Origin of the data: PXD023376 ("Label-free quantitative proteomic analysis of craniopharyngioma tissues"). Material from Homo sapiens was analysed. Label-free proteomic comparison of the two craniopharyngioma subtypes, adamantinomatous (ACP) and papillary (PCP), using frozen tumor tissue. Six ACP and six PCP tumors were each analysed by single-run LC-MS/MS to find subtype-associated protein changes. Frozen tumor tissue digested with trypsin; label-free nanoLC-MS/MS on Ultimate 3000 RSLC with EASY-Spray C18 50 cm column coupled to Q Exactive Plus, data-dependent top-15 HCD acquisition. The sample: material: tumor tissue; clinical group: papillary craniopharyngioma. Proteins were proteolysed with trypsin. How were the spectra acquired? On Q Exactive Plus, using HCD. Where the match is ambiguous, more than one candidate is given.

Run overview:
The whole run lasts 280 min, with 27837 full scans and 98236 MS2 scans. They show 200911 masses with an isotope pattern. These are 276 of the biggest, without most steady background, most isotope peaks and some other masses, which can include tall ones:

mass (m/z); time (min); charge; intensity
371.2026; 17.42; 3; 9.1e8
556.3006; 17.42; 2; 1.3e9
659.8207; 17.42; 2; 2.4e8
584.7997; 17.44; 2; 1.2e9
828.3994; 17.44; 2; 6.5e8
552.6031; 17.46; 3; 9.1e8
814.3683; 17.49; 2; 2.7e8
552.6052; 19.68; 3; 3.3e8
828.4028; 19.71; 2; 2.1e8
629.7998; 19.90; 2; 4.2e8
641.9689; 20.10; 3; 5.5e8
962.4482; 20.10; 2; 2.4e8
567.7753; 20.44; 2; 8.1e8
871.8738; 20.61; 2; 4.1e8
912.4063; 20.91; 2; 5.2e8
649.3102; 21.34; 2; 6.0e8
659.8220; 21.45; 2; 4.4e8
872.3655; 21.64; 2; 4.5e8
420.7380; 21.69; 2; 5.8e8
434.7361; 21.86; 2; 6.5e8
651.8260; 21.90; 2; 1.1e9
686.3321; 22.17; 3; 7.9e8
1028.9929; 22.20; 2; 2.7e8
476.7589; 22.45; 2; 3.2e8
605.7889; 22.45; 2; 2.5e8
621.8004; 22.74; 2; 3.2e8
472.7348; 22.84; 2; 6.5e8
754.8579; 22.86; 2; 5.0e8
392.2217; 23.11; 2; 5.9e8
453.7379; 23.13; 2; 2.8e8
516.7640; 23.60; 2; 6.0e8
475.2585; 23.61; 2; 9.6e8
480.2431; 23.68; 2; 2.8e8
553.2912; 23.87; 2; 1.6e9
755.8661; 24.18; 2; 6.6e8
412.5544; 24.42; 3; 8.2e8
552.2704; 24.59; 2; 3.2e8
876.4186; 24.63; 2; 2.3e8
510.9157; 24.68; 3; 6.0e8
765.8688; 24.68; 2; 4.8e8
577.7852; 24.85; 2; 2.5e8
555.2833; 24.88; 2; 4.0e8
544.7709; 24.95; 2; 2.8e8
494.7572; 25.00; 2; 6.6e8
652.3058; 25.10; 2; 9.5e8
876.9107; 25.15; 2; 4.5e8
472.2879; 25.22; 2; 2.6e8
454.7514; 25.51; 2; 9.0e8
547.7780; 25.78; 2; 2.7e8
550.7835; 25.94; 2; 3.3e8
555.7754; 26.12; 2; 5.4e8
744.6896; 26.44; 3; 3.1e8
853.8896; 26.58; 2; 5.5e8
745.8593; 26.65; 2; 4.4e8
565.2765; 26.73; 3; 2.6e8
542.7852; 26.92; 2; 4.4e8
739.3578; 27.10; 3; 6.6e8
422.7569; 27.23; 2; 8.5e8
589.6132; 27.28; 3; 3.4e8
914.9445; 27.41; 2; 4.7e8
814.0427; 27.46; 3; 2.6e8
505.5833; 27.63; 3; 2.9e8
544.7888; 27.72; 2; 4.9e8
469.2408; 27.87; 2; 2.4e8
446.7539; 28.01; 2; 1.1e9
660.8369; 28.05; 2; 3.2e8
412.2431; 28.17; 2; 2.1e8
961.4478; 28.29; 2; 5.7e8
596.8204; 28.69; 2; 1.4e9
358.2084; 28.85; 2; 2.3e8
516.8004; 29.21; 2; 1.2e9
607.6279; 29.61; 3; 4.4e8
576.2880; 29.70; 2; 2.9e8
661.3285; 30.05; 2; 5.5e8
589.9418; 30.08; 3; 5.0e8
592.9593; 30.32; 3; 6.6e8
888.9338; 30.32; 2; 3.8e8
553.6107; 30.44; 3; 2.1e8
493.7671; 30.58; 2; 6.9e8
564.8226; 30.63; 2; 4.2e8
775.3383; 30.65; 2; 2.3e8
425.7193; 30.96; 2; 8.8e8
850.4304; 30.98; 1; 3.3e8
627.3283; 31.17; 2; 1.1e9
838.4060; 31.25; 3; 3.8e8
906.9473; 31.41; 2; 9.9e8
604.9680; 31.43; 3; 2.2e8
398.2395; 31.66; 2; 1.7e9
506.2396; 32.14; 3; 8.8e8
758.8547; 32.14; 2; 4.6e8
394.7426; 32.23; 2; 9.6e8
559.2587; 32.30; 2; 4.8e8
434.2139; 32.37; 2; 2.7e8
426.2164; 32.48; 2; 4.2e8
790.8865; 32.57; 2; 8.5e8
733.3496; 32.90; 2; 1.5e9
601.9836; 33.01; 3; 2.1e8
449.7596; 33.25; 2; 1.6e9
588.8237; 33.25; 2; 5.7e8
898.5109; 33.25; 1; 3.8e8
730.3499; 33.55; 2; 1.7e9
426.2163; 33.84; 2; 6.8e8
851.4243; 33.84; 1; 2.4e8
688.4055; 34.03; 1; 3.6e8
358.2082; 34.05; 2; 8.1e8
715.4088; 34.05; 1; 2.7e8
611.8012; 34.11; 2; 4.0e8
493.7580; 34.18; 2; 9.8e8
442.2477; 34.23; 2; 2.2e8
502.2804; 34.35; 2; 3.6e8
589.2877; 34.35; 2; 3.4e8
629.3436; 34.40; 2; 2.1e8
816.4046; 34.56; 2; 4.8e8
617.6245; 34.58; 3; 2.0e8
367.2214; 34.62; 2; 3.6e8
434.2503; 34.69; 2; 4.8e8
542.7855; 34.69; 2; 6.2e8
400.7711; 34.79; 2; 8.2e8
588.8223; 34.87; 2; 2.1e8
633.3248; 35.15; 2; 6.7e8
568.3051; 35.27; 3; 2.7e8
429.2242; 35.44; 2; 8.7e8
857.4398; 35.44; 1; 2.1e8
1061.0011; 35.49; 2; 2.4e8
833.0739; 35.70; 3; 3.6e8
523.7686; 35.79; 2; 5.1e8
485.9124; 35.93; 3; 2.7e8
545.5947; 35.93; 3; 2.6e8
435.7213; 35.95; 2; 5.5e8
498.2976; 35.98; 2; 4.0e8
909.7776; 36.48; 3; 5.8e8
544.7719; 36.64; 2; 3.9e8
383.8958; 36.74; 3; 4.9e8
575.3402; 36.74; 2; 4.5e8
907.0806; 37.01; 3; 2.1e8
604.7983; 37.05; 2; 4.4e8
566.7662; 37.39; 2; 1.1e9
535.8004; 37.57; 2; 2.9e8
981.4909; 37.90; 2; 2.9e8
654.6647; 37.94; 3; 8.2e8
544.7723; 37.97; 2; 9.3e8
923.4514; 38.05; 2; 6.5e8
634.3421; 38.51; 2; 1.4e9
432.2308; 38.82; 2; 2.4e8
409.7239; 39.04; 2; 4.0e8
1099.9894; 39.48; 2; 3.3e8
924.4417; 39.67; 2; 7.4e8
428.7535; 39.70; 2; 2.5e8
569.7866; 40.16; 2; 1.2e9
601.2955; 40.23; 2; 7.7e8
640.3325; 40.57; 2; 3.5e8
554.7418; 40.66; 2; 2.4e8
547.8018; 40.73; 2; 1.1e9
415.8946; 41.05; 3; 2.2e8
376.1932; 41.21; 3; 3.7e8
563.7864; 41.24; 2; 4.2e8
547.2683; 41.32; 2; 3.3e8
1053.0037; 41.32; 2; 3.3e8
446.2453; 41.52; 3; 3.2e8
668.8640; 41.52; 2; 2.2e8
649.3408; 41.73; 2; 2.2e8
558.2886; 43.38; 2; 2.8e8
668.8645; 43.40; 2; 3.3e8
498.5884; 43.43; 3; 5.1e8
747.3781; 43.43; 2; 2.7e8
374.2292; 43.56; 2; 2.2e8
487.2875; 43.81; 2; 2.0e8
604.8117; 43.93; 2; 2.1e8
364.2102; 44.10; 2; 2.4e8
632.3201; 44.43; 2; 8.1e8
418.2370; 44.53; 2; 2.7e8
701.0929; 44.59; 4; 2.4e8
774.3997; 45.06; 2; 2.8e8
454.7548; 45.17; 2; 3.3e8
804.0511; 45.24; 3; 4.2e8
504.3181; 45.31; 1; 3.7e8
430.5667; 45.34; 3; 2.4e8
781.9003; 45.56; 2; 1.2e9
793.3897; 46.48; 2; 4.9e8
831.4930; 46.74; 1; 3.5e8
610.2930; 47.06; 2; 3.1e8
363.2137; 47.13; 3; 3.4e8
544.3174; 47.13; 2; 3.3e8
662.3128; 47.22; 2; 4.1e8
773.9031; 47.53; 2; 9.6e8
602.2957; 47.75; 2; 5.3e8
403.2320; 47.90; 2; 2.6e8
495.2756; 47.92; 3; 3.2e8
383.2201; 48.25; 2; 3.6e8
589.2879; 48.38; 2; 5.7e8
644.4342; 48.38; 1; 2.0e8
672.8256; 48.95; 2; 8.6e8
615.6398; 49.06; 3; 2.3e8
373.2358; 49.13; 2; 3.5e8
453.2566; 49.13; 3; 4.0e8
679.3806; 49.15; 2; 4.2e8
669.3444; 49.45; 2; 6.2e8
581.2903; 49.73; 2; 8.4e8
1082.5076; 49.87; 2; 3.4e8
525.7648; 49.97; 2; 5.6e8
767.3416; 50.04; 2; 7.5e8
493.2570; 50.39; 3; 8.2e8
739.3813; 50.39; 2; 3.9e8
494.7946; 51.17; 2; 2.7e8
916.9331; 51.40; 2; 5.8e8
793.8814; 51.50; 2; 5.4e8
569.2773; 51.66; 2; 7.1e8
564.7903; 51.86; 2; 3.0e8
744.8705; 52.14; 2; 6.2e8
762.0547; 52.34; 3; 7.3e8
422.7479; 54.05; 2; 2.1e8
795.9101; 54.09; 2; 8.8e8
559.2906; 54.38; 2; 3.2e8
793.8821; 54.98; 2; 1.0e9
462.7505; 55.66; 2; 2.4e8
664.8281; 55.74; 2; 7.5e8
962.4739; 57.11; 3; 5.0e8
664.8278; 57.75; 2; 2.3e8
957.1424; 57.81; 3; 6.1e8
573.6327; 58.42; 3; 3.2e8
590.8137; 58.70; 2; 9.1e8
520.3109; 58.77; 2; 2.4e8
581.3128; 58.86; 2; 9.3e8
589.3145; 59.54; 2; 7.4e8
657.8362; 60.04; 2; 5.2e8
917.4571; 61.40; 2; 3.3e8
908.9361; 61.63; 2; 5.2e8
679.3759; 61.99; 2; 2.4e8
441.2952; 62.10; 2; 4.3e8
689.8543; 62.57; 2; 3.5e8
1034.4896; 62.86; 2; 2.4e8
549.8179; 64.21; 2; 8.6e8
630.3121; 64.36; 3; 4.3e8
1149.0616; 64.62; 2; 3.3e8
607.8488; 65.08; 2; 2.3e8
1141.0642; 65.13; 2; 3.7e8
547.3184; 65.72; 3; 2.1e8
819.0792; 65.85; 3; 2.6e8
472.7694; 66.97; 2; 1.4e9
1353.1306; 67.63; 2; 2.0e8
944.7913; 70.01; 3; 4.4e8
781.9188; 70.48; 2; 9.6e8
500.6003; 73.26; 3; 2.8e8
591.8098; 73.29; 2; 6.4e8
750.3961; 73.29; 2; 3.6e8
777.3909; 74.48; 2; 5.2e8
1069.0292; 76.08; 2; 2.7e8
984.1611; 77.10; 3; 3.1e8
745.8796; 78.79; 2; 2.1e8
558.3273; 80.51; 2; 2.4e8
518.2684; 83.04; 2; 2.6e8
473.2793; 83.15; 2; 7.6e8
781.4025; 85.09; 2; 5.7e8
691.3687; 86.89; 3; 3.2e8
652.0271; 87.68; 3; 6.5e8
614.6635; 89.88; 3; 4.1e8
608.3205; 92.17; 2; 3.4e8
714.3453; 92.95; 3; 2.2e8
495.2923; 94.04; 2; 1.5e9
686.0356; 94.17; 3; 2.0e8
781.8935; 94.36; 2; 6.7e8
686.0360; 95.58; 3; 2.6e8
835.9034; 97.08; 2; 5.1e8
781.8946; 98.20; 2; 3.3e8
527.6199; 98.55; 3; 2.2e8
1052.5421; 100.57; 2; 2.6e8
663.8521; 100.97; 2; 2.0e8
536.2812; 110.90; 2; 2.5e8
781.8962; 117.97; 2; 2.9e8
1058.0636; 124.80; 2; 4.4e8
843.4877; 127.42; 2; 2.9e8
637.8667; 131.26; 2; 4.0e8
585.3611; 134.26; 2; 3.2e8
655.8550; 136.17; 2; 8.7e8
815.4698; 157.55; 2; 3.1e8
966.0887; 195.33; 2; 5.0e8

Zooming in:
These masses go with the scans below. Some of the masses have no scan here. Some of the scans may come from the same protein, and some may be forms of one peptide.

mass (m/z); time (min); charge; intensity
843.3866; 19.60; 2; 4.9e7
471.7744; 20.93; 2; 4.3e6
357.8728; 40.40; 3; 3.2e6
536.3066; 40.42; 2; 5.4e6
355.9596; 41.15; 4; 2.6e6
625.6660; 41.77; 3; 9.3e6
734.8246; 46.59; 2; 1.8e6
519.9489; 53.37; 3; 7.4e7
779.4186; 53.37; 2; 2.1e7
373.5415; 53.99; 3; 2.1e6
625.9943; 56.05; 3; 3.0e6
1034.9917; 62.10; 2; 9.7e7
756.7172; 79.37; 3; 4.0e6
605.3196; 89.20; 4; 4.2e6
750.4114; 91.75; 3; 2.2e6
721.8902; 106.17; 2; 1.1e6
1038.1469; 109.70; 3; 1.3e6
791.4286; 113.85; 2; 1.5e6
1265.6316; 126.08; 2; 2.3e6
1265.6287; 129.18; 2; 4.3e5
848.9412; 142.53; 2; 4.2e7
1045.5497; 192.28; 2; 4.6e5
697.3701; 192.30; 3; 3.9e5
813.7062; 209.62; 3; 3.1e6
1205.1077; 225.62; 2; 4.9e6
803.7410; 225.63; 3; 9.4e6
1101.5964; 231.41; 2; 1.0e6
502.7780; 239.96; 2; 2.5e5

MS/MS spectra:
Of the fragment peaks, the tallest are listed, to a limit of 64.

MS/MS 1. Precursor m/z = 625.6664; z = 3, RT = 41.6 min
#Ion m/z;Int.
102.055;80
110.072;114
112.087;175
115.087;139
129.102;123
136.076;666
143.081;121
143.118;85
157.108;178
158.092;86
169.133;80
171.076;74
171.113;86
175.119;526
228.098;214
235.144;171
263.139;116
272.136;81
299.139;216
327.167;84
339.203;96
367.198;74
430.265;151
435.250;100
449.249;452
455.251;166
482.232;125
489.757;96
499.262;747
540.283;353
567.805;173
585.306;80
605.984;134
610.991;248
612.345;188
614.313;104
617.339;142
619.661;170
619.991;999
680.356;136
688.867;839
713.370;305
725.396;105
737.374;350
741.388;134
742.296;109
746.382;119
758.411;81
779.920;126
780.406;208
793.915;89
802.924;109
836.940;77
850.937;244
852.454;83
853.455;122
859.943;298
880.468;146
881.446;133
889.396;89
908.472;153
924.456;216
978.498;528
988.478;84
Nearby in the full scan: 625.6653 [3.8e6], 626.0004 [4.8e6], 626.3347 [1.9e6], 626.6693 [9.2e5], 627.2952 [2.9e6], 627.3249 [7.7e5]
Fragment assignments: 175.12 (y1 +R), 617.34 (y5), 780.41 (y6 +Y), 881.45 (y7 +T), 978.50 (y8 +P), 489.76 (y8^2), 567.81 (y9^2 +R), 688.87 (y11^2 +IE), 746.38 (y12^2 +D), 802.92 (y13^2 +L), 859.94 (y14^2 +N), 499.26 (b4), 612.35 (b5 +I), 741.39 (b6 +E), 449.25 (b7^2 +R), 680.36 (b11^2), 737.37 (b12^2 +N), 793.92 (b13^2 +L), 850.94 (b14^2 +N), 157.11 (y1-H2O), 158.09 (y1-NH3), 272.14 (y2-NH3), 482.23 (b4-NH3), 880.47 (b7-NH3), 619.66 (prec-H2O^3), 619.99 (prec-NH3^3), 102.06 (imm E), 112.09 (imm R-NH3), 136.08 (imm Y)
Candidate sequences: {"RNLDIERPTYTNLNR": "99%"}
Source protein: Tubulin alpha-1A chain (TUBA1A, Q71U36) (or a close relative)

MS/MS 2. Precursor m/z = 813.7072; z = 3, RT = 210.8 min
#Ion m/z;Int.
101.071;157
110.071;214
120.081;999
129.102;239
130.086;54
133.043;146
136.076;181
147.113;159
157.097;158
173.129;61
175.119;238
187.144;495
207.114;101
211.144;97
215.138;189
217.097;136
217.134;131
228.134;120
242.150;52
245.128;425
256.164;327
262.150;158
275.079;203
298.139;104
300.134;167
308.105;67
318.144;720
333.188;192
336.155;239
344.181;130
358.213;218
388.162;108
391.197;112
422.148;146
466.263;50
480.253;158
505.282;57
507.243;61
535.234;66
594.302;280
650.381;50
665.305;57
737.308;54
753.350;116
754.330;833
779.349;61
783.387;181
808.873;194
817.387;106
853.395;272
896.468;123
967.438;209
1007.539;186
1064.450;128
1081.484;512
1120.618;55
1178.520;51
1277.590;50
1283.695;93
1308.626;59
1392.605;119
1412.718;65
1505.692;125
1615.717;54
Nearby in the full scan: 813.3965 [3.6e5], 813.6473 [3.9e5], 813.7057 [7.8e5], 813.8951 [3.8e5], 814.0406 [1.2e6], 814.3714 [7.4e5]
Fragment assignments: 175.12 (y1 +R), 262.15 (y2 +S), 333.19 (y3 +A), 480.25 (y4 +F), 594.30 (y5 +N), 754.33 (y6 +C[Carbamidomethyl]), 853.40 (y7 +V), 967.44 (y8 +N), 1081.48 (y9 +N), 1308.63 (y11 +NI), 1615.72 (y13 +FC[Carbamidomethyl]), 336.16 (b3 +FST), 245.13 (y2-NH3), 737.31 (y6-NH3), 1064.45 (y9-NH3), 217.10 (b2-H2O), 318.14 (b3-H2O), 207.11 (a2), 228.13 (int(NI)), 275.08 (int(C[Carbamidomethyl]N)), 308.11 (int(FC[Carbamidomethyl])), 358.21 (int(PFL)), 388.16 (int(C[Carbamidomethyl]NI)), 422.15 (int(FC[Carbamidomethyl]N)), 505.28 (int(PFLF)), 535.23 (int(LFC[Carbamidomethyl]N)), 779.35 (int(PFLFC[Carbamidomethyl]N)), 120.08 (imm F), 133.04 (imm C(cam))
Candidate sequences: {"FSTMPFLFC[Carbamidomethyl]NINNVC[Carbamidomethyl]NFASR": "99%"}
Source protein: Collagen alpha-1(IV) chain (COL4A1, P02462)

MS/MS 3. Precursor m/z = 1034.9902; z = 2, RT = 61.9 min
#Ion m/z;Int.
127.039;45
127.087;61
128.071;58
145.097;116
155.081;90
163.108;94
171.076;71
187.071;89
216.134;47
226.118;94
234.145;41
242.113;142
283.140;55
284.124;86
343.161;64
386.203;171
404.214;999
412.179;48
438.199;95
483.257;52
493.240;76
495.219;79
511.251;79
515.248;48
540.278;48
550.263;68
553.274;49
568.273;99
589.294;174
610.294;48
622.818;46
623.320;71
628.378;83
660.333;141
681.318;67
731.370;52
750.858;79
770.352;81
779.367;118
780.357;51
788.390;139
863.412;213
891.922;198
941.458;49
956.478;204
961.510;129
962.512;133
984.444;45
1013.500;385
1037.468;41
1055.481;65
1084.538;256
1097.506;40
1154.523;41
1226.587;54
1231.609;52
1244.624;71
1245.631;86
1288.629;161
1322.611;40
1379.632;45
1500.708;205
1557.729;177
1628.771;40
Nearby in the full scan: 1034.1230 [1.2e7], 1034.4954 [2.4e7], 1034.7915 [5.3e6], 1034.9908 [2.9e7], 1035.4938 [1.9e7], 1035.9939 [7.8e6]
Fragment assignments: 1628.77 (y16), 226.12 (b3 +APG), 623.32 (b8)
Candidate sequences: {"APGAAAPSSGPGPC[Carbamidomethyl]AAARESER picked at isotope +2": "60%"}
Source protein: Phosphatidylinositol 3,4,5-trisphosphate-dependent Rac exchanger 1 protein (PREX1, Q8TCU6), if the peptide is right

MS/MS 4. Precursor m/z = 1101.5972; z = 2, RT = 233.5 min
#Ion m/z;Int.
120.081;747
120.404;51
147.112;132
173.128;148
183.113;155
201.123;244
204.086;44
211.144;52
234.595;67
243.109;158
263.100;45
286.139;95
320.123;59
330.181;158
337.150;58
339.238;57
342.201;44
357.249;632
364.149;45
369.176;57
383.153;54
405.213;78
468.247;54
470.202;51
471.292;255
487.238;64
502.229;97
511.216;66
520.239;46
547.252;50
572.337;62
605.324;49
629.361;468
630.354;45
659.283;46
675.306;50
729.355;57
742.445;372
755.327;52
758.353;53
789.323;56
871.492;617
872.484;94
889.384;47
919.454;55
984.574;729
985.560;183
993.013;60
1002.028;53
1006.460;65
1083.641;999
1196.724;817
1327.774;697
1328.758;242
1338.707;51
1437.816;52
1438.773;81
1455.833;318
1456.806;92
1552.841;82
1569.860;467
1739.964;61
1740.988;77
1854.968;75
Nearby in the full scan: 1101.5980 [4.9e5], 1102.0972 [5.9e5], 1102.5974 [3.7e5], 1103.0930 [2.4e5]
Fragment assignments: 147.11 (y1 +K), 357.25 (y3 +PL), 471.29 (y4 +N), 572.34 (y5 +T), 629.36 (y6 +G), 742.45 (y7 +L), 871.49 (y8 +E), 984.57 (y9 +I), 1083.64 (y10 +V), 1196.72 (y11 +I), 1327.77 (y12 +M), 1455.83 (y13 +Q), 1569.86 (y14 +N), 1739.96 (y16 +GL), 201.12 (b2 +VT), 520.24 (b5 +FN[Deamidated]G), 1006.46 (b9), 339.24 (y3-H2O), 1437.82 (y13-H2O), 1552.84 (y14-NH3), 993.01 (y18-NH3^2), 183.11 (b2-H2O), 330.18 (b3-H2O), 502.23 (b5-H2O), 729.36 (b7-H2O), 173.13 (a2), 211.14 (int(PL)), 243.11 (int(NQ)), 263.10 (int(FN[Deamidated])), 286.14 (int(N[Deamidated]GL)), 320.12 (int(FN[Deamidated]G)), 342.20 (int(VIE)), 364.15 (int(TFN[Deamidated])), 120.08 (imm F)
Candidate sequences: {"VTFN[Deamidated]GLNQMIVIELGTNPLK": "99%"}
Source protein: Decorin (DCN, P07585)

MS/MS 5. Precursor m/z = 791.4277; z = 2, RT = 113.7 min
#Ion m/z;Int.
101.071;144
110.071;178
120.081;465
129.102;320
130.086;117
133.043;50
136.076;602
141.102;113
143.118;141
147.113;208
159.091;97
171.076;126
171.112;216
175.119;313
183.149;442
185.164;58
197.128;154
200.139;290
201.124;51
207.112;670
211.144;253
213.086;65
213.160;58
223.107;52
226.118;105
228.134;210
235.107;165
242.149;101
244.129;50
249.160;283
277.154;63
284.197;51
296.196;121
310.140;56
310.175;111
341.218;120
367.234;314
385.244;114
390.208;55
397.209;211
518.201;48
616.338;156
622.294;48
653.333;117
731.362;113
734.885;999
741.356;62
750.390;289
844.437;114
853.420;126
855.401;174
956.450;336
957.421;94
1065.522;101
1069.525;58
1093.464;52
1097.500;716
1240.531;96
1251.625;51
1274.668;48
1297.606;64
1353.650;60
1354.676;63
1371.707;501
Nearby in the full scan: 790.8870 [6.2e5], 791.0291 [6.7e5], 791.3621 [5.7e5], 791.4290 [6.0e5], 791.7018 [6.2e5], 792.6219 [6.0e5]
Fragment assignments: 147.11 (y1 +K), 616.34 (y5), 731.36 (y6 +D), 844.44 (y7 +L), 1274.67 (y11), 1371.71 (y12 +P), 734.89 (y13^2 +P), 211.14 (b2 +LP), 129.10 (y1-H2O), 130.09 (y1-NH3), 244.13 (y2-NH3), 1354.68 (y12-NH3), 183.15 (a2), 310.14 (int(PPD)), 101.07 (imm Q)
Candidate sequences: {"LPPDTTLLDLQNNK": "99%"}
Source protein: Decorin (DCN, P07585)

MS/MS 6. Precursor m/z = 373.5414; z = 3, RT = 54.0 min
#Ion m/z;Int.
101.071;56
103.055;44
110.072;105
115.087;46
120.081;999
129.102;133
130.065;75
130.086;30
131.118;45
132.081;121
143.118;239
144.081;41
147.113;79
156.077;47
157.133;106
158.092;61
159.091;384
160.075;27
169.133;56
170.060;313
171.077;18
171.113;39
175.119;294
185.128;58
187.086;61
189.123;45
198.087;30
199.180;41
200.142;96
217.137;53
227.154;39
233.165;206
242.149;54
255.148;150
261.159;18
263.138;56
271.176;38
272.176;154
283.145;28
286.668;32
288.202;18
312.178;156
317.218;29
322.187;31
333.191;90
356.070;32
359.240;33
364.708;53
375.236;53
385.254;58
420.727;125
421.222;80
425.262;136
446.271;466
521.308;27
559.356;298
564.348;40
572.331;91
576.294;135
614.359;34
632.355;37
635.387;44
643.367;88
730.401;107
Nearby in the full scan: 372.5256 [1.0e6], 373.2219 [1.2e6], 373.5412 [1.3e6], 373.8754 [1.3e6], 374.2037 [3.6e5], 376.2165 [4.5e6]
Fragment assignments: 175.12 (y1 +R), 312.18 (y2 +H), 425.26 (y3 +L), 572.33 (y4 +F), 286.67 (y4^2), 643.37 (y5 +A), 322.19 (y5^2), 730.40 (y6 +S), 261.16 (b2 +FL), 158.09 (y1-NH3), 420.73 (y7-H2O^2), 421.22 (y7-NH3^2), 233.17 (a2), 101.07 (imm Q), 110.07 (imm H), 120.08 (imm F)
Candidate sequences: {"FLQSAFLHR": "99%"}
Source protein: Phosphatidylinositol 3,4,5-trisphosphate-dependent Rac exchanger 1 protein (PREX1, Q8TCU6)

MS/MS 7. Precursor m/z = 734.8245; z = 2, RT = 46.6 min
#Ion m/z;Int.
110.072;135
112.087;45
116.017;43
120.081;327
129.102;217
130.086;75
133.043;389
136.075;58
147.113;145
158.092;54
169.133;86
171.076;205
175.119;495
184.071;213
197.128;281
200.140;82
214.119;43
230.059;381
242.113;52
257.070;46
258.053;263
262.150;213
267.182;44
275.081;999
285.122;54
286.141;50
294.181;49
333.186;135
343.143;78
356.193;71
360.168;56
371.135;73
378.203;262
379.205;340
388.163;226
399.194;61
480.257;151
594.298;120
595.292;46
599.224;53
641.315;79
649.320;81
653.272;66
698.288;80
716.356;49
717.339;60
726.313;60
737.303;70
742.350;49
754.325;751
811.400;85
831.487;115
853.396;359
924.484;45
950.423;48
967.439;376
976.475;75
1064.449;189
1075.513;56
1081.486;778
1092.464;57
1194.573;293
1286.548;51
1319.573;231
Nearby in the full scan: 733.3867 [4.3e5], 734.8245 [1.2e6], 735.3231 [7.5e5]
Relative to scan 2, the neutral mass is about 970.47 Da lighter. The peaks in common include scan 2's y2, y3, y4, y5, y6, y7, y8 and y9.
Fragment assignments: 175.12 (y1 +R), 262.15 (y2 +S), 333.19 (y3 +A), 480.26 (y4 +F), 594.30 (y5 +N), 754.33 (y6 +C[Carbamidomethyl]), 853.40 (y7 +V), 967.44 (y8 +N), 1081.49 (y9 +N), 1194.57 (y10 +I), 275.08 (b2 +C[Carbamidomethyl]N), 388.16 (b3 +I), 158.09 (y1-NH3), 737.30 (y6-NH3), 950.42 (y8-NH3), 1064.45 (y9-NH3), 257.07 (b2-H2O), 258.05 (b2-NH3), 371.14 (b3-NH3), 599.22 (b5-NH3), 698.29 (b6-NH3), 133.04 (a1), 360.17 (a3), 726.31 (prec-NH3^2), 214.12 (int(NV)), 112.09 (imm R-NH3), 120.08 (imm F)
Candidate sequences: {"C[Carbamidomethyl]NINNVC[Carbamidomethyl]NFASR": "99%"}
Source protein: Collagen alpha-1(IV) chain (COL4A1, P02462) (or a close relative)

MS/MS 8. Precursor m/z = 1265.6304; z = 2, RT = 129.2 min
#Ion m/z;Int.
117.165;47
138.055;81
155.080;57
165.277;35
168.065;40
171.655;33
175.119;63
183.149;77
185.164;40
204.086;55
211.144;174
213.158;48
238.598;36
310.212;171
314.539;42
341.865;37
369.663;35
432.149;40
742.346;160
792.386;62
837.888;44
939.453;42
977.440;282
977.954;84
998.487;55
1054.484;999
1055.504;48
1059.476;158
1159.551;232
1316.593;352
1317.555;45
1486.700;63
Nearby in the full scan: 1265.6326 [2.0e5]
Fragment assignments: 175.12 (y1 +R), 742.35 (y7), 1059.48 (y10 +P[Oxidation]GF), 1316.59 (y13 +P[Oxidation]GS), 1486.70 (y15 +GL), 977.44 (y20^2), 1054.48 (y22^2 +PG), 1159.55 (y24^2 +PL), 213.16 (b2 +IV), 310.21 (b3 +P), 185.16 (a2), 155.08 (int(PG)), 183.15 (int(PL-CO)), 211.14 (int(PL))
Candidate sequences: {"IVPLPGPP[Oxidation]GAEGLP[Oxidation]GSP[Oxidation]GFP[Oxidation]GPQGDR": "30%"}
Source protein: Collagen alpha-1(IV) chain (COL4A1, P02462), if the peptide is right

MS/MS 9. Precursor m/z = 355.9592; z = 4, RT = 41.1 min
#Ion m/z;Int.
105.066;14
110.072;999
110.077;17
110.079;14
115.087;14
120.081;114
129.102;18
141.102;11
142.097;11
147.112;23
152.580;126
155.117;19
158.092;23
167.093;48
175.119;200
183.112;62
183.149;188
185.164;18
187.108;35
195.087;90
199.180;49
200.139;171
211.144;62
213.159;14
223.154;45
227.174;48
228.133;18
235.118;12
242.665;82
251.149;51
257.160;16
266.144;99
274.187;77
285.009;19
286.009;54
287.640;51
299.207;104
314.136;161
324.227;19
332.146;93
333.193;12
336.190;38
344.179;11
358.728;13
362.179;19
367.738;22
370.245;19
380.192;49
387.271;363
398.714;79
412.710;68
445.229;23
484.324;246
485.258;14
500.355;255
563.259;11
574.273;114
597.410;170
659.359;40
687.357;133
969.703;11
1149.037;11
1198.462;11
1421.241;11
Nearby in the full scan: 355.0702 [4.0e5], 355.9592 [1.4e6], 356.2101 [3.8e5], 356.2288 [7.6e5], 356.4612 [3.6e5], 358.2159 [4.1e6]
Fragment assignments: 175.12 (y1 +R), 274.19 (y2 +V), 387.27 (y3 +L), 500.36 (y4 +L), 597.41 (y5 +P), 299.21 (y5^2), 367.74 (y6^2 +H), 195.09 (b2 +HG), 332.15 (b3 +H), 445.23 (b4 +I), 574.27 (b5 +E), 287.64 (b5^2), 687.36 (b6 +L), 344.18 (b6^2), 412.71 (b7^2 +H), 158.09 (y1-NH3), 257.16 (y2-NH3), 370.25 (y3-NH3), 314.14 (b3-H2O), 167.09 (a2), 659.36 (a6), 183.15 (int(PL-CO)), 185.16 (int(LV-CO)), 199.18 (int(LL-CO)), 211.14 (int(PL)), 213.16 (int(LV)), 223.15 (int(HI-CO)), 227.17 (int(LL)), 235.12 (int(HP)), 251.15 (int(HI)), 324.23 (int(PLL)), 362.18 (int(HIE-H2O)), 380.19 (int(HIE)), 110.07 (imm H)
Candidate sequences: {"HGHIELHPLLVR": "99%"}
Source protein: Deoxynucleoside triphosphate triphosphohydrolase SAMHD1 (SAMHD1, Q9Y3Z3)

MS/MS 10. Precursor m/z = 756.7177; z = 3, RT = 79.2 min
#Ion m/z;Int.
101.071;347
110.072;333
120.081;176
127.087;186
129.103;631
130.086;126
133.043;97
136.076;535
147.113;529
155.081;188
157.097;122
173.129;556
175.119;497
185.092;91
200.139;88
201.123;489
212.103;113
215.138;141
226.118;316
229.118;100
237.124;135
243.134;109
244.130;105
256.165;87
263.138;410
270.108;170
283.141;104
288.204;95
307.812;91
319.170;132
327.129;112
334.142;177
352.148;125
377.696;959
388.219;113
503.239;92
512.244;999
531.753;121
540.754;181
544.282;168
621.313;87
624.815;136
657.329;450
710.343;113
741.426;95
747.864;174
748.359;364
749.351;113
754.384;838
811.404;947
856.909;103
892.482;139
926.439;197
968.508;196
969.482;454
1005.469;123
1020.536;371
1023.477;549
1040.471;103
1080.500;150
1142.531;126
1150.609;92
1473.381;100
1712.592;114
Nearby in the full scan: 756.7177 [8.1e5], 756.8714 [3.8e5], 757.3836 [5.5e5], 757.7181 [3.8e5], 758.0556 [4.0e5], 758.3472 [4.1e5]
Fragment assignments: 175.12 (y1 +R), 288.20 (y2 +L), 201.12 (b2 +LS), 1023.48 (b9), 1080.50 (b10 +G), 754.38 (b13^2 +LWK), 244.13 (y4-NH3^2), 1005.47 (b9-H2O), 173.13 (a2), 101.07 (imm Q), 136.08 (imm Y)
Candidate sequences: {"LSVQDYSTEGLWKQQSELR picked at isotope +1": "30%"}
Source protein: Dystonin (DST, Q03001), if the peptide is right

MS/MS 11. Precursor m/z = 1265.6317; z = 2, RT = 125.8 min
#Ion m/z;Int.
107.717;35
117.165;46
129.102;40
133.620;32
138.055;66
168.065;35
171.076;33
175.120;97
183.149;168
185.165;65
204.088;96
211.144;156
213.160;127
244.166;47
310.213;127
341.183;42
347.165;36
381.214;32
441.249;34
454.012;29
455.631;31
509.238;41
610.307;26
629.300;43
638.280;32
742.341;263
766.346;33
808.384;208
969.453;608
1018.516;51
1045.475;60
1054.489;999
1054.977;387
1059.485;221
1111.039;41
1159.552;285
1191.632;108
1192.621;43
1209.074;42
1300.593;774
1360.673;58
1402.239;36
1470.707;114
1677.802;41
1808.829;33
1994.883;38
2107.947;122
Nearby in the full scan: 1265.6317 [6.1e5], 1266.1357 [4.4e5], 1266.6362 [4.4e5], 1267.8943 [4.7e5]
Fragment assignments: 175.12 (y1 +R), 347.17 (y3 +GD), 629.30 (y6 +GPQ), 742.34 (y7 +P[Oxidation]), 1059.49 (y10 +P[Oxidation]GF), 1300.59 (y13 +PGS), 1470.71 (y15 +GL), 969.45 (y20^2), 1994.88 (y21 +G), 2107.95 (y22 +P[Oxidation]), 1054.49 (y22^2), 1111.04 (y23^2 +L), 1159.55 (y24^2 +P), 1209.07 (y25^2 +V), 213.16 (b2 +IV), 310.21 (b3 +P), 1045.48 (y22-H2O^2), 185.17 (a2), 171.08 (int(P[Oxidation]G)), 183.15 (int(PL-CO)), 211.14 (int(PL)), 381.21 (int(PLP[Oxidation]G)), 509.24 (int(P[Oxidation]GPP[Oxidation]GA))
Candidate sequences: {"IVPLP[Oxidation]GPP[Oxidation]GAEGLPGSP[Oxidation]GFP[Oxidation]GPQGDR": "70%"}
Source protein: Collagen alpha-1(IV) chain (COL4A1, P02462), if the peptide is right

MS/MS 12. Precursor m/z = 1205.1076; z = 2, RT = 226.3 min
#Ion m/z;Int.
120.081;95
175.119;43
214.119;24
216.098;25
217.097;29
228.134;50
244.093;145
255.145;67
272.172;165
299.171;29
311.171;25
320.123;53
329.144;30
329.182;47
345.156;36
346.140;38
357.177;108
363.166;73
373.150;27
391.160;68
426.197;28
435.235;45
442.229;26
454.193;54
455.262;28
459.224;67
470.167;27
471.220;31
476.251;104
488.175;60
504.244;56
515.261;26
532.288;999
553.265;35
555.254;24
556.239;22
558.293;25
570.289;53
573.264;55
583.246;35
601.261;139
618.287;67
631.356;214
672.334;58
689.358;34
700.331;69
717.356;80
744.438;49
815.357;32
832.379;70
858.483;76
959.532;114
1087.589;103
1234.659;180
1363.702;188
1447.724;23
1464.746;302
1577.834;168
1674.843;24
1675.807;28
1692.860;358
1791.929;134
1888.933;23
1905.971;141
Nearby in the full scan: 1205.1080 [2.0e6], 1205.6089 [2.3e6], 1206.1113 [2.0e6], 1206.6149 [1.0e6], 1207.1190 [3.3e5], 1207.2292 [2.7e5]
Fragment assignments: 175.12 (y1 +R), 272.17 (y2 +P), 435.24 (y3 +Y), 532.29 (y4 +P), 631.36 (y5 +V), 744.44 (y6 +L), 858.48 (y7 +N), 959.53 (y8 +T), 1087.59 (y9 +Q), 1234.66 (y10 +F), 1363.70 (y11 +E), 1464.75 (y12 +T), 1577.83 (y13 +L), 1692.86 (y14 +D), 1791.93 (y15 +V), 1905.97 (y16 +N), 320.12 (b3 +FDG), 391.16 (b4 +A), 504.24 (b5 +L), 618.29 (b6 +N), 717.36 (b7 +V), 832.38 (b8 +D), 255.15 (y2-NH3), 515.26 (y4-NH3), 1447.72 (y12-NH3), 1674.84 (y14-H2O), 1888.93 (y16-NH3), 373.15 (b4-H2O), 601.26 (b6-NH3), 700.33 (b7-NH3), 815.36 (b8-NH3), 363.17 (a4), 476.25 (a5), 689.36 (a7), 214.12 (int(NV)), 216.10 (int(TN)), 228.13 (int(LN)), 244.09 (int(DGA)), 299.17 (int(ALN)), 311.17 (int(TNL-H2O)), 329.14 (int(NVD)), 329.18 (int(TNL)), 357.18 (int(DGAL)), 442.23 (int(LNVD)), 120.08 (imm F)
Candidate sequences: {"FDGALNVDLTEFQTNLVPYPR": "99%"}
Source protein: Tubulin alpha-1A chain (TUBA1A, Q71U36) (or a close relative)

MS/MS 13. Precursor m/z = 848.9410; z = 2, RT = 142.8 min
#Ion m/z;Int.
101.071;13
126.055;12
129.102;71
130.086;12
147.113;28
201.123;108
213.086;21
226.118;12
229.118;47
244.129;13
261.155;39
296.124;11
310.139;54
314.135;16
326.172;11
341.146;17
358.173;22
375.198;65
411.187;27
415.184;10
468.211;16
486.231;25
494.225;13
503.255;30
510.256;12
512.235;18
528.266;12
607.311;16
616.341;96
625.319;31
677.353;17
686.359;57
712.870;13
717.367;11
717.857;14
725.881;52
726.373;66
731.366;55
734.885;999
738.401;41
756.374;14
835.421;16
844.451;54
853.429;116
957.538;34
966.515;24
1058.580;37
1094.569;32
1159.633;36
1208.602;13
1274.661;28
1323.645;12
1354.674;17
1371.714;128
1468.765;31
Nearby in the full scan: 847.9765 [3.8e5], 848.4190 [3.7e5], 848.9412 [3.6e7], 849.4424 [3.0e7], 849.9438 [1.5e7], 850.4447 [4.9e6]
Compared with scan 5, the neutral mass is about 115.03 Da heavier. The peaks in common include scan 5's y1, y5, y6, y7, y11, y12 and y13^2. Shifted by that mass: scan 5's b2 to 326.17 (b3 here).
Fragment assignments: 147.11 (y1 +K), 261.16 (y2 +N), 375.20 (y3 +N), 503.26 (y4 +Q), 616.34 (y5 +L), 731.37 (y6 +D), 844.45 (y7 +L), 957.54 (y8 +L), 1058.58 (y9 +T), 1159.63 (y10 +T), 1274.66 (y11 +D), 1371.71 (y12 +P), 686.36 (y12^2), 1468.77 (y13 +P), 734.89 (y13^2), 229.12 (b2 +DL), 326.17 (b3 +P), 853.43 (b8), 966.52 (b9 +L), 129.10 (y1-H2O), 130.09 (y1-NH3), 244.13 (y2-NH3), 358.17 (y3-NH3), 486.23 (y4-NH3), 1354.67 (y12-NH3), 677.35 (y12-H2O^2), 725.88 (y13-H2O^2), 726.37 (y13-NH3^2), 835.42 (b8-H2O), 201.12 (a2), 213.09 (int(PD)), 296.12 (int(PDT-H2O)), 310.14 (int(PPD)), 314.14 (int(PDT)), 411.19 (int(PPDT)), 415.18 (int(PDTT)), 512.24 (int(PPDTT)), 528.27 (int(PDTTL)), 625.32 (int(PPDTTL)), 101.07 (imm Q)
Candidate sequences: {"DLPPDTTLLDLQNNK": "99%"}
Source protein: Decorin (DCN, P07585)

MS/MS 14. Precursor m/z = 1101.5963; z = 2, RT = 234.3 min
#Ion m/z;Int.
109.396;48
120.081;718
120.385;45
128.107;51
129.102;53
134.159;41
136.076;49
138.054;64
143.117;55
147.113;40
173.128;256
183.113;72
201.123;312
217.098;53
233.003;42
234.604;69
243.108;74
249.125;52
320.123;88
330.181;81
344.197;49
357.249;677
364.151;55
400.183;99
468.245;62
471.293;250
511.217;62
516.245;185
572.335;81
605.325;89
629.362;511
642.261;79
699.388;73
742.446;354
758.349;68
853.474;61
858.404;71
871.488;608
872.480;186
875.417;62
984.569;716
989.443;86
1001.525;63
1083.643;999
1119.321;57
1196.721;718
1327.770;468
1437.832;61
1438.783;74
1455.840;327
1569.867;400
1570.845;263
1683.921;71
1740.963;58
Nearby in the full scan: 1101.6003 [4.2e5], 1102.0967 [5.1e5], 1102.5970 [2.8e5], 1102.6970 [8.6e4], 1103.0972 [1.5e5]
The same precursor as scan 4. Recurring here: that scan's y7, y8, y9, y10, y11, y12, y13 and y14.
Fragment assignments: 147.11 (y1 +K), 357.25 (y3 +PL), 471.29 (y4 +N), 572.34 (y5 +T), 629.36 (y6 +G), 742.45 (y7 +L), 871.49 (y8 +E), 984.57 (y9 +I), 1083.64 (y10 +V), 1196.72 (y11 +I), 1327.77 (y12 +M), 1455.84 (y13 +Q), 1569.87 (y14 +N), 1001.53 (y18^2), 201.12 (b2 +VT), 875.42 (b8), 129.10 (y1-H2O), 853.47 (y8-H2O), 1437.83 (y13-H2O), 1438.78 (y13-NH3), 183.11 (b2-H2O), 330.18 (b3-H2O), 858.40 (b8-NH3), 989.44 (b9-NH3), 173.13 (a2), 243.11 (int(NQ)), 249.13 (int(TF)), 320.12 (int(FN[Deamidated]G)), 344.20 (int(MIV)), 364.15 (int(TFN[Deamidated])), 400.18 (int(N[Deamidated]GLN)), 120.08 (imm F)
Candidate sequences: {"VTFN[Deamidated]GLNQMIVIELGTNPLK": "70%", "VTFNGLN[Deamidated]QMIVIELGTNPLK": "25%"}
Source protein: Decorin (DCN, P07585)

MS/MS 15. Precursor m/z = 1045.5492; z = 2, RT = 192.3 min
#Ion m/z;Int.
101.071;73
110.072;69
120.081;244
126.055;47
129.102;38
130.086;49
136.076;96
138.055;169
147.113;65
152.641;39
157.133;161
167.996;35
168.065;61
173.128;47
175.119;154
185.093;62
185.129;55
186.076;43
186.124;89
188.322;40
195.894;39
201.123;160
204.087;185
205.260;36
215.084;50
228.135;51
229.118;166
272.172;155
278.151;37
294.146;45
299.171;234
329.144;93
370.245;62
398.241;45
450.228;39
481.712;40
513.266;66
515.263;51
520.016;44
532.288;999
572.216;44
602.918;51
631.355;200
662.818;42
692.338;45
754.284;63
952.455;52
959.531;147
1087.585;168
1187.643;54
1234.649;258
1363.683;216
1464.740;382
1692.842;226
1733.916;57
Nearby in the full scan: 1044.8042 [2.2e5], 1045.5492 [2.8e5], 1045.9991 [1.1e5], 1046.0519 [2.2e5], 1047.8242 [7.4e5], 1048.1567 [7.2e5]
Against scan 12, the neutral mass is about 319.12 Da lighter. Recurring here: that scan's y4, y5, y8, y9, y10, y11, y12 and y14. Shifted by that mass: that scan's b5 to 185.13 (b2 here), b6 to 299.17 (b3 here), b7 to 398.24 (b4 here), b8 to 513.27 (b5 here).
Fragment assignments: 175.12 (y1 +R), 272.17 (y2 +P), 532.29 (y4 +PY), 631.36 (y5 +V), 959.53 (y8 +TNL), 1087.59 (y9 +Q), 1234.65 (y10 +F), 1363.68 (y11 +E), 1464.74 (y12 +T), 1692.84 (y14 +DL), 185.13 (b2 +AL), 299.17 (b3 +N), 398.24 (b4 +V), 513.27 (b5 +D), 515.26 (y4-NH3), 157.13 (a2), 370.25 (a4), 201.12 (int(DL-CO)), 228.14 (int(LN)), 229.12 (int(DL)), 329.14 (int(NVD)), 101.07 (imm Q), 120.08 (imm F), 136.08 (imm Y)
Candidate sequences: {"ALNVDLTEFQTNLVPYPR": "99%"}
Source protein: Tubulin alpha-1A chain (TUBA1A, Q71U36) (or a close relative)

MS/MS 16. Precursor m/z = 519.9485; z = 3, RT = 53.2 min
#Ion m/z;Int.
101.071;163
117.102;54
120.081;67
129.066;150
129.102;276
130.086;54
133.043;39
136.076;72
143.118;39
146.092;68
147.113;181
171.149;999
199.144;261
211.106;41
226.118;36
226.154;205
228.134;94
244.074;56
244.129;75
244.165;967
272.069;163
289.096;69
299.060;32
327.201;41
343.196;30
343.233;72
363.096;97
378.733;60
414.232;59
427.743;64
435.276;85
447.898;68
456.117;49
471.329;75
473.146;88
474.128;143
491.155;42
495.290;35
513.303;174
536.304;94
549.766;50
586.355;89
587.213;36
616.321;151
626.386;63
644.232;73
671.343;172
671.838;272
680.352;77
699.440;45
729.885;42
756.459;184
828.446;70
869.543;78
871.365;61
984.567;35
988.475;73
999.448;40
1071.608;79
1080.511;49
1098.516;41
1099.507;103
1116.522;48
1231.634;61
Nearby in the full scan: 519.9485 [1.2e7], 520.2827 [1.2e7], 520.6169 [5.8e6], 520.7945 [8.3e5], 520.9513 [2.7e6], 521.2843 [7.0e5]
Fragment assignments: 147.11 (y1 +K), 244.17 (y2 +P), 343.23 (y3 +V), 471.33 (y4 +K), 586.36 (y5 +D), 699.44 (y6 +L), 756.46 (y7 +G), 378.73 (y7^2), 869.54 (y8 +L), 435.28 (y8^2), 984.57 (y9 +D), 1071.61 (y10 +S), 536.30 (y10^2), 1231.63 (y11 +C[Carbamidomethyl]), 616.32 (y11^2), 680.35 (y12^2 +Q), 729.89 (y13^2 +V), 199.14 (b2 +VV), 327.20 (b3 +Q), 129.10 (y1-H2O), 130.09 (y1-NH3), 226.15 (y2-H2O), 671.34 (y12-H2O^2), 671.84 (y12-NH3^2), 171.15 (a2), 228.13 (int(VQ)), 244.13 (int(DK)), 289.10 (int(QC[Carbamidomethyl])), 343.20 (int(DKV)), 363.10 (int(C[Carbamidomethyl]SD)), 414.23 (int(GLDK)), 491.16 (int(QC[Carbamidomethyl]SD)), 101.07 (imm Q), 133.04 (imm C(cam))
Candidate sequences: {"VVQC[Carbamidomethyl]SDLGLDKVPK": "99%"}
Source protein: Decorin (DCN, P07585)

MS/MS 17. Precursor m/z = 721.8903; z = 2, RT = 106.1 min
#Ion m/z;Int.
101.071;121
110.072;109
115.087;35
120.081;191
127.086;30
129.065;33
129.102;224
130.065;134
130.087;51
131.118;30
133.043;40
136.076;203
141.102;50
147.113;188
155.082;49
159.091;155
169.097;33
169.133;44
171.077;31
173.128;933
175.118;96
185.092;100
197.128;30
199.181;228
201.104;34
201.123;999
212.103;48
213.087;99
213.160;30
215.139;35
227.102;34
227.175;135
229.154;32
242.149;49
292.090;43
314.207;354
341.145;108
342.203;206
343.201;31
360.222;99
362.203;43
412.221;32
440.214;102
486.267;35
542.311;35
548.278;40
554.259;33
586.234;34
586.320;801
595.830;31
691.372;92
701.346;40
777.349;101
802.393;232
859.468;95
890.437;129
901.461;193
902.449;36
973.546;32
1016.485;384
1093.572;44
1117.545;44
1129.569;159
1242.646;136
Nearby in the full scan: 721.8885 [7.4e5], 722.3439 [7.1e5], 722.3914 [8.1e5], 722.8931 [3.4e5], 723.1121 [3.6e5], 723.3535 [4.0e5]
Fragment assignments: 147.11 (y1 +K), 360.22 (y3 +NV), 586.32 (y5 +PE), 701.35 (y6 +D), 802.39 (y7 +T), 901.46 (y8 +V), 1016.49 (y9 +D), 1129.57 (y10 +L), 1242.65 (y11 +L), 201.12 (b2 +TV), 314.21 (b3 +L), 542.31 (b5 +LD), 129.10 (y1-H2O), 130.09 (y1-NH3), 229.15 (y2-NH3), 343.20 (y3-NH3), 173.13 (a2), 199.18 (int(LL-CO)), 213.16 (int(VL)), 227.10 (int(PE)), 227.18 (int(LL)), 341.15 (int(PEN)), 342.20 (int(LLD)), 440.21 (int(PENV))
Candidate sequences: {"TVLLDVTDPENVK": "99%"}
Source protein: Dehydrogenase/reductase SDR family member 9 (DHRS9, Q9BPW9)
Probable co-eluting peptide: DPNNLLNDWSQK (2+, m/z 722.34): 213.09 (b2), 362.20 (y3), 548.28 (y4), 554.26 (b5), 777.35 (y6), 890.44 (y7)

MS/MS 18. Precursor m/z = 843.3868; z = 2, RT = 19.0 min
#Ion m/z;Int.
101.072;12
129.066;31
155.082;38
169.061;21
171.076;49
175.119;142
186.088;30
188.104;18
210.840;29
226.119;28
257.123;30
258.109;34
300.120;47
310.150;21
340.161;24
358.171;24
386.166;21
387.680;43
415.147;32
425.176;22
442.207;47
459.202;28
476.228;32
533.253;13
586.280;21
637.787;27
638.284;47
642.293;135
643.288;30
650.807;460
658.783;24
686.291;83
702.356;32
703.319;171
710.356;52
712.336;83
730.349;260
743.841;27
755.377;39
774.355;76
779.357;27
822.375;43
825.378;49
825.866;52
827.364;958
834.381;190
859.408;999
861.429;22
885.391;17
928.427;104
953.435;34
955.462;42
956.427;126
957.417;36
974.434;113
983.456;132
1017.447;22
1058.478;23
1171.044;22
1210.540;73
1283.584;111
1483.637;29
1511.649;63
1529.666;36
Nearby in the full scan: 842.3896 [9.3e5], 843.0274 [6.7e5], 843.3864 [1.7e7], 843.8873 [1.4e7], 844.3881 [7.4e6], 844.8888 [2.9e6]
Fragment assignments: 175.12 (y1 +R), 476.23 (y4 +M[Oxidation]PG), 533.25 (y5 +G), 358.17 (b4), 774.36 (b8), 387.68 (b8^2), 928.43 (b10 +PG), 1210.54 (b13 +QPG), 1511.65 (b16 +M[Oxidation]PG), 459.20 (y4-NH3), 340.16 (b4-H2O), 834.38 (prec-H2O^2), 101.07 (imm Q)
Candidate sequences: {"GDKGDPGFPGQPGM[Oxidation]PGR": "50%"}
Source protein: Collagen alpha-1(IV) chain (COL4A1, P02462), if the peptide is right

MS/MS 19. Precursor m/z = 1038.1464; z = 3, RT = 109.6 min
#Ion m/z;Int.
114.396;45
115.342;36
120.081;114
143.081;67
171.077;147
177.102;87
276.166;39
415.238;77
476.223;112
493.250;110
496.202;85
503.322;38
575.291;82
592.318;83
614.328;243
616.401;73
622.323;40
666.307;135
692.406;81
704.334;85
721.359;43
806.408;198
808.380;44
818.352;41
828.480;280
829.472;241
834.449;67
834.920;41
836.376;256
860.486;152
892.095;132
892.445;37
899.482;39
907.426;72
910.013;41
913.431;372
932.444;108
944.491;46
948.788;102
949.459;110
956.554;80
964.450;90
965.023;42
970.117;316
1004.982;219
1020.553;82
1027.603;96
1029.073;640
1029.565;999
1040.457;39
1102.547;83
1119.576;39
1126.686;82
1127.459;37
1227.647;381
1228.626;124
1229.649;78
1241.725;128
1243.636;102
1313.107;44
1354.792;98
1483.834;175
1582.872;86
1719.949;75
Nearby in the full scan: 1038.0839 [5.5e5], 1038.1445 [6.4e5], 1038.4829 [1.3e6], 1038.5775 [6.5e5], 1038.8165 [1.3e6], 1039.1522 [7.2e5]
Fragment assignments: 276.17 (y2 +TR), 692.41 (y6), 829.47 (y7 +H), 415.24 (y7^2), 944.49 (y8 +D), 1227.65 (y11 +PSV), 614.33 (y11^2), 806.41 (y15^2), 834.92 (y16^2 +G), 1313.11 (y26^2), 970.12 (y29^3 +P[Oxidation]GP[Oxidation]), 1040.46 (b11), 177.10 (a2), 120.08 (imm F)
Candidate sequences: {"GFP[Oxidation]GP[Oxidation]P[Oxidation]GPDGLP[Oxidation]GSM[Oxidation]GP[Oxidation]P[Oxidation]GTPSVDHGFLVTR": "25%"}
Source protein: Collagen alpha-1(IV) chain (COL4A1, P02462), if the peptide is right

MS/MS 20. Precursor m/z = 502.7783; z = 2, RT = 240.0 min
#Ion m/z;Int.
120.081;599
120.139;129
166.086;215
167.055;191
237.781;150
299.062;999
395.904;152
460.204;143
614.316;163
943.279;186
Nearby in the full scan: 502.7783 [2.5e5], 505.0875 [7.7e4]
Fragment assignments: 166.09 (y1 +F), 614.32 (b6), 120.08 (imm F)
Candidate sequences: {"RGTPTTPKF": "65%"}
Source protein: Transcription factor SPT20 homolog (SUPT20H, Q8NEM7), if the peptide is right

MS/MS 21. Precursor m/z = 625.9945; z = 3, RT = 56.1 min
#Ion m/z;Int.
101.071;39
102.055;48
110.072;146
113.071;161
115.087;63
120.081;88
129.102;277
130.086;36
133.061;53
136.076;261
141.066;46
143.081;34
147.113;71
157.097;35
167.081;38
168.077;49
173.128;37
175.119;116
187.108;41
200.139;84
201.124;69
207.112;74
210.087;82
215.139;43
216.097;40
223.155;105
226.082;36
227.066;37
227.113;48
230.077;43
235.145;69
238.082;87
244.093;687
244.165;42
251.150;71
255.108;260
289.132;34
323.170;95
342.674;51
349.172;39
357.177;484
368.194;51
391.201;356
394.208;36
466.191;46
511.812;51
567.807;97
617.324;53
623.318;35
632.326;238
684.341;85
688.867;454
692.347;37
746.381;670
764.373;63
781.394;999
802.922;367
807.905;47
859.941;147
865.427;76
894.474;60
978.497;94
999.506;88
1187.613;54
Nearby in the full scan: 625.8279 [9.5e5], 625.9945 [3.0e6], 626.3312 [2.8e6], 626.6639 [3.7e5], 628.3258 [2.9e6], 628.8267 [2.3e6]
Compared with scan 1, this peptide measures about 0.98 Da heavier. Shared peaks include scan 1's y1, y8, y9^2, y11^2, y12^2, y13^2 and y14^2.
Fragment assignments: 175.12 (y1 +R), 978.50 (y8), 567.81 (y9^2 +R), 632.33 (y10^2 +E), 688.87 (y11^2 +I), 746.38 (y12^2 +D), 802.92 (y13^2 +L), 859.94 (y14^2 +N), 623.32 (y10-H2O^2), 255.11 (b2-NH3), 368.19 (b3-NH3), 102.06 (imm E), 136.08 (imm Y)
Candidate sequences: {"R[Deamidated]NLDIERPTYTNLNR": "90%"}
Source protein: Tubulin alpha-1A chain (TUBA1A, Q71U36) (or a close relative)

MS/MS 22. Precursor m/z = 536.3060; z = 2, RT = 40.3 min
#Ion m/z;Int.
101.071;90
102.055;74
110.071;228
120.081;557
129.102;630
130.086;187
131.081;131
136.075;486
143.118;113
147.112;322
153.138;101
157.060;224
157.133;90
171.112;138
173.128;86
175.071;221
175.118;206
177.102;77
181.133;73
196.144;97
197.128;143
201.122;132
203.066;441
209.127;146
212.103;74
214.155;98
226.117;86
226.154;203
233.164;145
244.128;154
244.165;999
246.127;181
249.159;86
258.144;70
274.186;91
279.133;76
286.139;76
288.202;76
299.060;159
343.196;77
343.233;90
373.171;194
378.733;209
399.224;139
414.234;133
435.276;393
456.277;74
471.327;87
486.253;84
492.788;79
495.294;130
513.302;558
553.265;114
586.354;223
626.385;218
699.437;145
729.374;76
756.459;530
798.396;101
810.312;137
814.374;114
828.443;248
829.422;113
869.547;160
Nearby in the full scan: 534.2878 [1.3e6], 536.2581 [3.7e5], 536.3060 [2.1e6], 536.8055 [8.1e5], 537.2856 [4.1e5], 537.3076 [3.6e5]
Relative to scan 16, this peptide measures about 486.23 Da lighter. The peaks in common include that scan's y3, y4, y5, y6, y7, y7^2, y8 and y8^2.
Fragment assignments: 147.11 (y1 +K), 244.17 (y2 +P), 343.23 (y3 +V), 471.33 (y4 +K), 586.35 (y5 +D), 699.44 (y6 +L), 756.46 (y7 +G), 378.73 (y7^2), 869.55 (y8 +L), 435.28 (y8^2), 492.79 (y9^2 +D), 203.07 (b2 +SD), 373.17 (b4 +LG), 486.25 (b5 +L), 729.37 (b7 +DK), 828.44 (b8 +V), 129.10 (y1-H2O), 130.09 (y1-NH3), 226.15 (y2-H2O), 175.07 (a2), 286.14 (int(DLG)), 343.20 (int(DKV)), 399.22 (int(DLGL)), 414.23 (int(GLDK)), 456.28 (int(LDKV))
Candidate sequences: {"SDLGLDKVPK": "99%"}
Source protein: Decorin (DCN, P07585)

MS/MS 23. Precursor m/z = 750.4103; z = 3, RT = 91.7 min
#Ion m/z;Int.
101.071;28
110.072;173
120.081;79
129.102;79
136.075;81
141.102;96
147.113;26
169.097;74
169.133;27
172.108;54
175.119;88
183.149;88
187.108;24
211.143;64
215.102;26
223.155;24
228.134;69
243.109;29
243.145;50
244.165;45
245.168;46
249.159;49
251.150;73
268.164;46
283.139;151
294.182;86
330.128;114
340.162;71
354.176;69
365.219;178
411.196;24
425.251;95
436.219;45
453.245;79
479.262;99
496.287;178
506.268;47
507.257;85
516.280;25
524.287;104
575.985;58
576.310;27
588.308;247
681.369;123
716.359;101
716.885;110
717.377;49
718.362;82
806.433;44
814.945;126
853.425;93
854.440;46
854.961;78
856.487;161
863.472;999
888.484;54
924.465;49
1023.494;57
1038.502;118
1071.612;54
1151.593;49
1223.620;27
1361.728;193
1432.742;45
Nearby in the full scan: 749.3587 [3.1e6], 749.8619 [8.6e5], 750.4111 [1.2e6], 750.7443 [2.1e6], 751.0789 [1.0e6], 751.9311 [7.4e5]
Fragment assignments: 175.12 (y1 +R), 588.31 (y5), 716.36 (y6 +Q), 853.43 (y7 +H), 924.47 (y8 +A), 1038.50 (y9 +N), 1151.59 (y10 +L), 576.31 (y10^2), 1361.73 (y12 +PI), 681.37 (y12^2), 1432.74 (y13 +A), 716.89 (y13^2), 814.95 (y15^2 +PV), 863.47 (y16^2 +P), 169.10 (b2 +AP), 354.18 (b4 +GQ), 411.20 (b5 +G), 524.29 (b6 +L), 888.48 (b10), 806.43 (y15-NH3^2), 854.96 (y16-NH3^2), 506.27 (b6-H2O), 507.26 (b6-NH3), 141.10 (a2), 496.29 (a6), 183.15 (int(LP-CO)), 211.14 (int(LP)), 228.13 (int(LN)), 243.11 (int(GQG)), 268.16 (int(GLP)), 283.14 (int(PGQ)), 294.18 (int(PPV)), 340.16 (int(PGQG)), 365.22 (int(GLPP)), 453.25 (int(PGQGL)), 101.07 (imm Q), 110.07 (imm H)
Candidate sequences: {"APGQGLPPVAPILNAHQPSTQR": "99%"}
Source protein: Integrin alpha-7 (ITGA7, Q13683)

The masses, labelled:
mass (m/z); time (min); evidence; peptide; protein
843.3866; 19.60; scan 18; GDKGDPGFPGQPGM[Oxidation]PGR (only a guess); COL4A1, if the peptide is right
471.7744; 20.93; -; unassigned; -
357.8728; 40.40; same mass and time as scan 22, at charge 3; SDLGLDKVPK; DCN
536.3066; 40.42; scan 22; SDLGLDKVPK; DCN
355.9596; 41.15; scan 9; HGHIELHPLLVR; SAMHD1
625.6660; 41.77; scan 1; RNLDIERPTYTNLNR; TUBA1A (or a close relative)
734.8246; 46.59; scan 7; C[Carbamidomethyl]NINNVC[Carbamidomethyl]NFASR; COL4A1 (or a close relative)
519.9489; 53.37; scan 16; VVQC[Carbamidomethyl]SDLGLDKVPK; DCN
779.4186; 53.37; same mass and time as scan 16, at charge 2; VVQC[Carbamidomethyl]SDLGLDKVPK; DCN
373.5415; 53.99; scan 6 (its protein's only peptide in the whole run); FLQSAFLHR; PREX1 (rests on one peptide)
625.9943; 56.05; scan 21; R[Deamidated]NLDIERPTYTNLNR; TUBA1A (or a close relative)
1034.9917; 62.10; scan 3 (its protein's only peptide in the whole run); APGAAAPSSGPGPC[Carbamidomethyl]AAARESER picked at isotope +2 (uncertain); PREX1, if the peptide is right (rests on one peptide)
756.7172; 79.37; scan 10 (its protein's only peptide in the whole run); LSVQDYSTEGLWKQQSELR picked at isotope +1 (only a guess); DST, if the peptide is right (rests on one peptide)
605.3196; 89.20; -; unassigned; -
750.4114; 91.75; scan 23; APGQGLPPVAPILNAHQPSTQR; ITGA7
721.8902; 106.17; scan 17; TVLLDVTDPENVK; DHRS9
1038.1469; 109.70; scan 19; GFP[Oxidation]GP[Oxidation]P[Oxidation]GPDGLP[Oxidation]GSM[Oxidation]GP[Oxidation]P[Oxidation]GTPSVDHGFLVTR (only a guess); COL4A1, if the peptide is right
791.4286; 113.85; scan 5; LPPDTTLLDLQNNK; DCN
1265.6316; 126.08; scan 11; IVPLP[Oxidation]GPP[Oxidation]GAEGLPGSP[Oxidation]GFP[Oxidation]GPQGDR (uncertain); COL4A1, if the peptide is right
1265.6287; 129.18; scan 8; IVPLPGPP[Oxidation]GAEGLP[Oxidation]GSP[Oxidation]GFP[Oxidation]GPQGDR (only a guess); COL4A1, if the peptide is right
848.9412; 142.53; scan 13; DLPPDTTLLDLQNNK; DCN
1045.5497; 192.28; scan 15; ALNVDLTEFQTNLVPYPR; TUBA1A (or a close relative)
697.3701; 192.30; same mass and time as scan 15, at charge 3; ALNVDLTEFQTNLVPYPR; TUBA1A (or a close relative)
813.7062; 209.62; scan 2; FSTMPFLFC[Carbamidomethyl]NINNVC[Carbamidomethyl]NFASR; COL4A1
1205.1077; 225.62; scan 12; FDGALNVDLTEFQTNLVPYPR; TUBA1A (or a close relative)
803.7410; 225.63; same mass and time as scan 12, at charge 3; FDGALNVDLTEFQTNLVPYPR; TUBA1A (or a close relative)
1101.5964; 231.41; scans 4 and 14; VTFN[Deamidated]GLNQMIVIELGTNPLK; DCN
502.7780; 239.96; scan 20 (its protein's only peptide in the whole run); RGTPTTPKF (uncertain); SUPT20H, if the peptide is right (rests on one peptide)

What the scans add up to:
- Scans 1, 12, 15 and 21: 3 peptides of Tubulin alpha-1A chain (TUBA1A, Q71U36). These scans cover residues 215-229 and 244-264 of its 451 residues. Each could also come from a close relative.
- Scans 2 and 7: 2 peptides of Collagen alpha-1(IV) chain (COL4A1, P02462). These scans cover residues 1497-1516 of its 1669 residues. 1 of the peptides could also come from a close relative. Scans 8, 11, 18 and 19 may belong here too.
- Scans 4, 5, 13, 14, 16 and 22: 5 peptides of Decorin (DCN, P07585). These scans cover residues 64-92 and 168-187 of its 359 residues.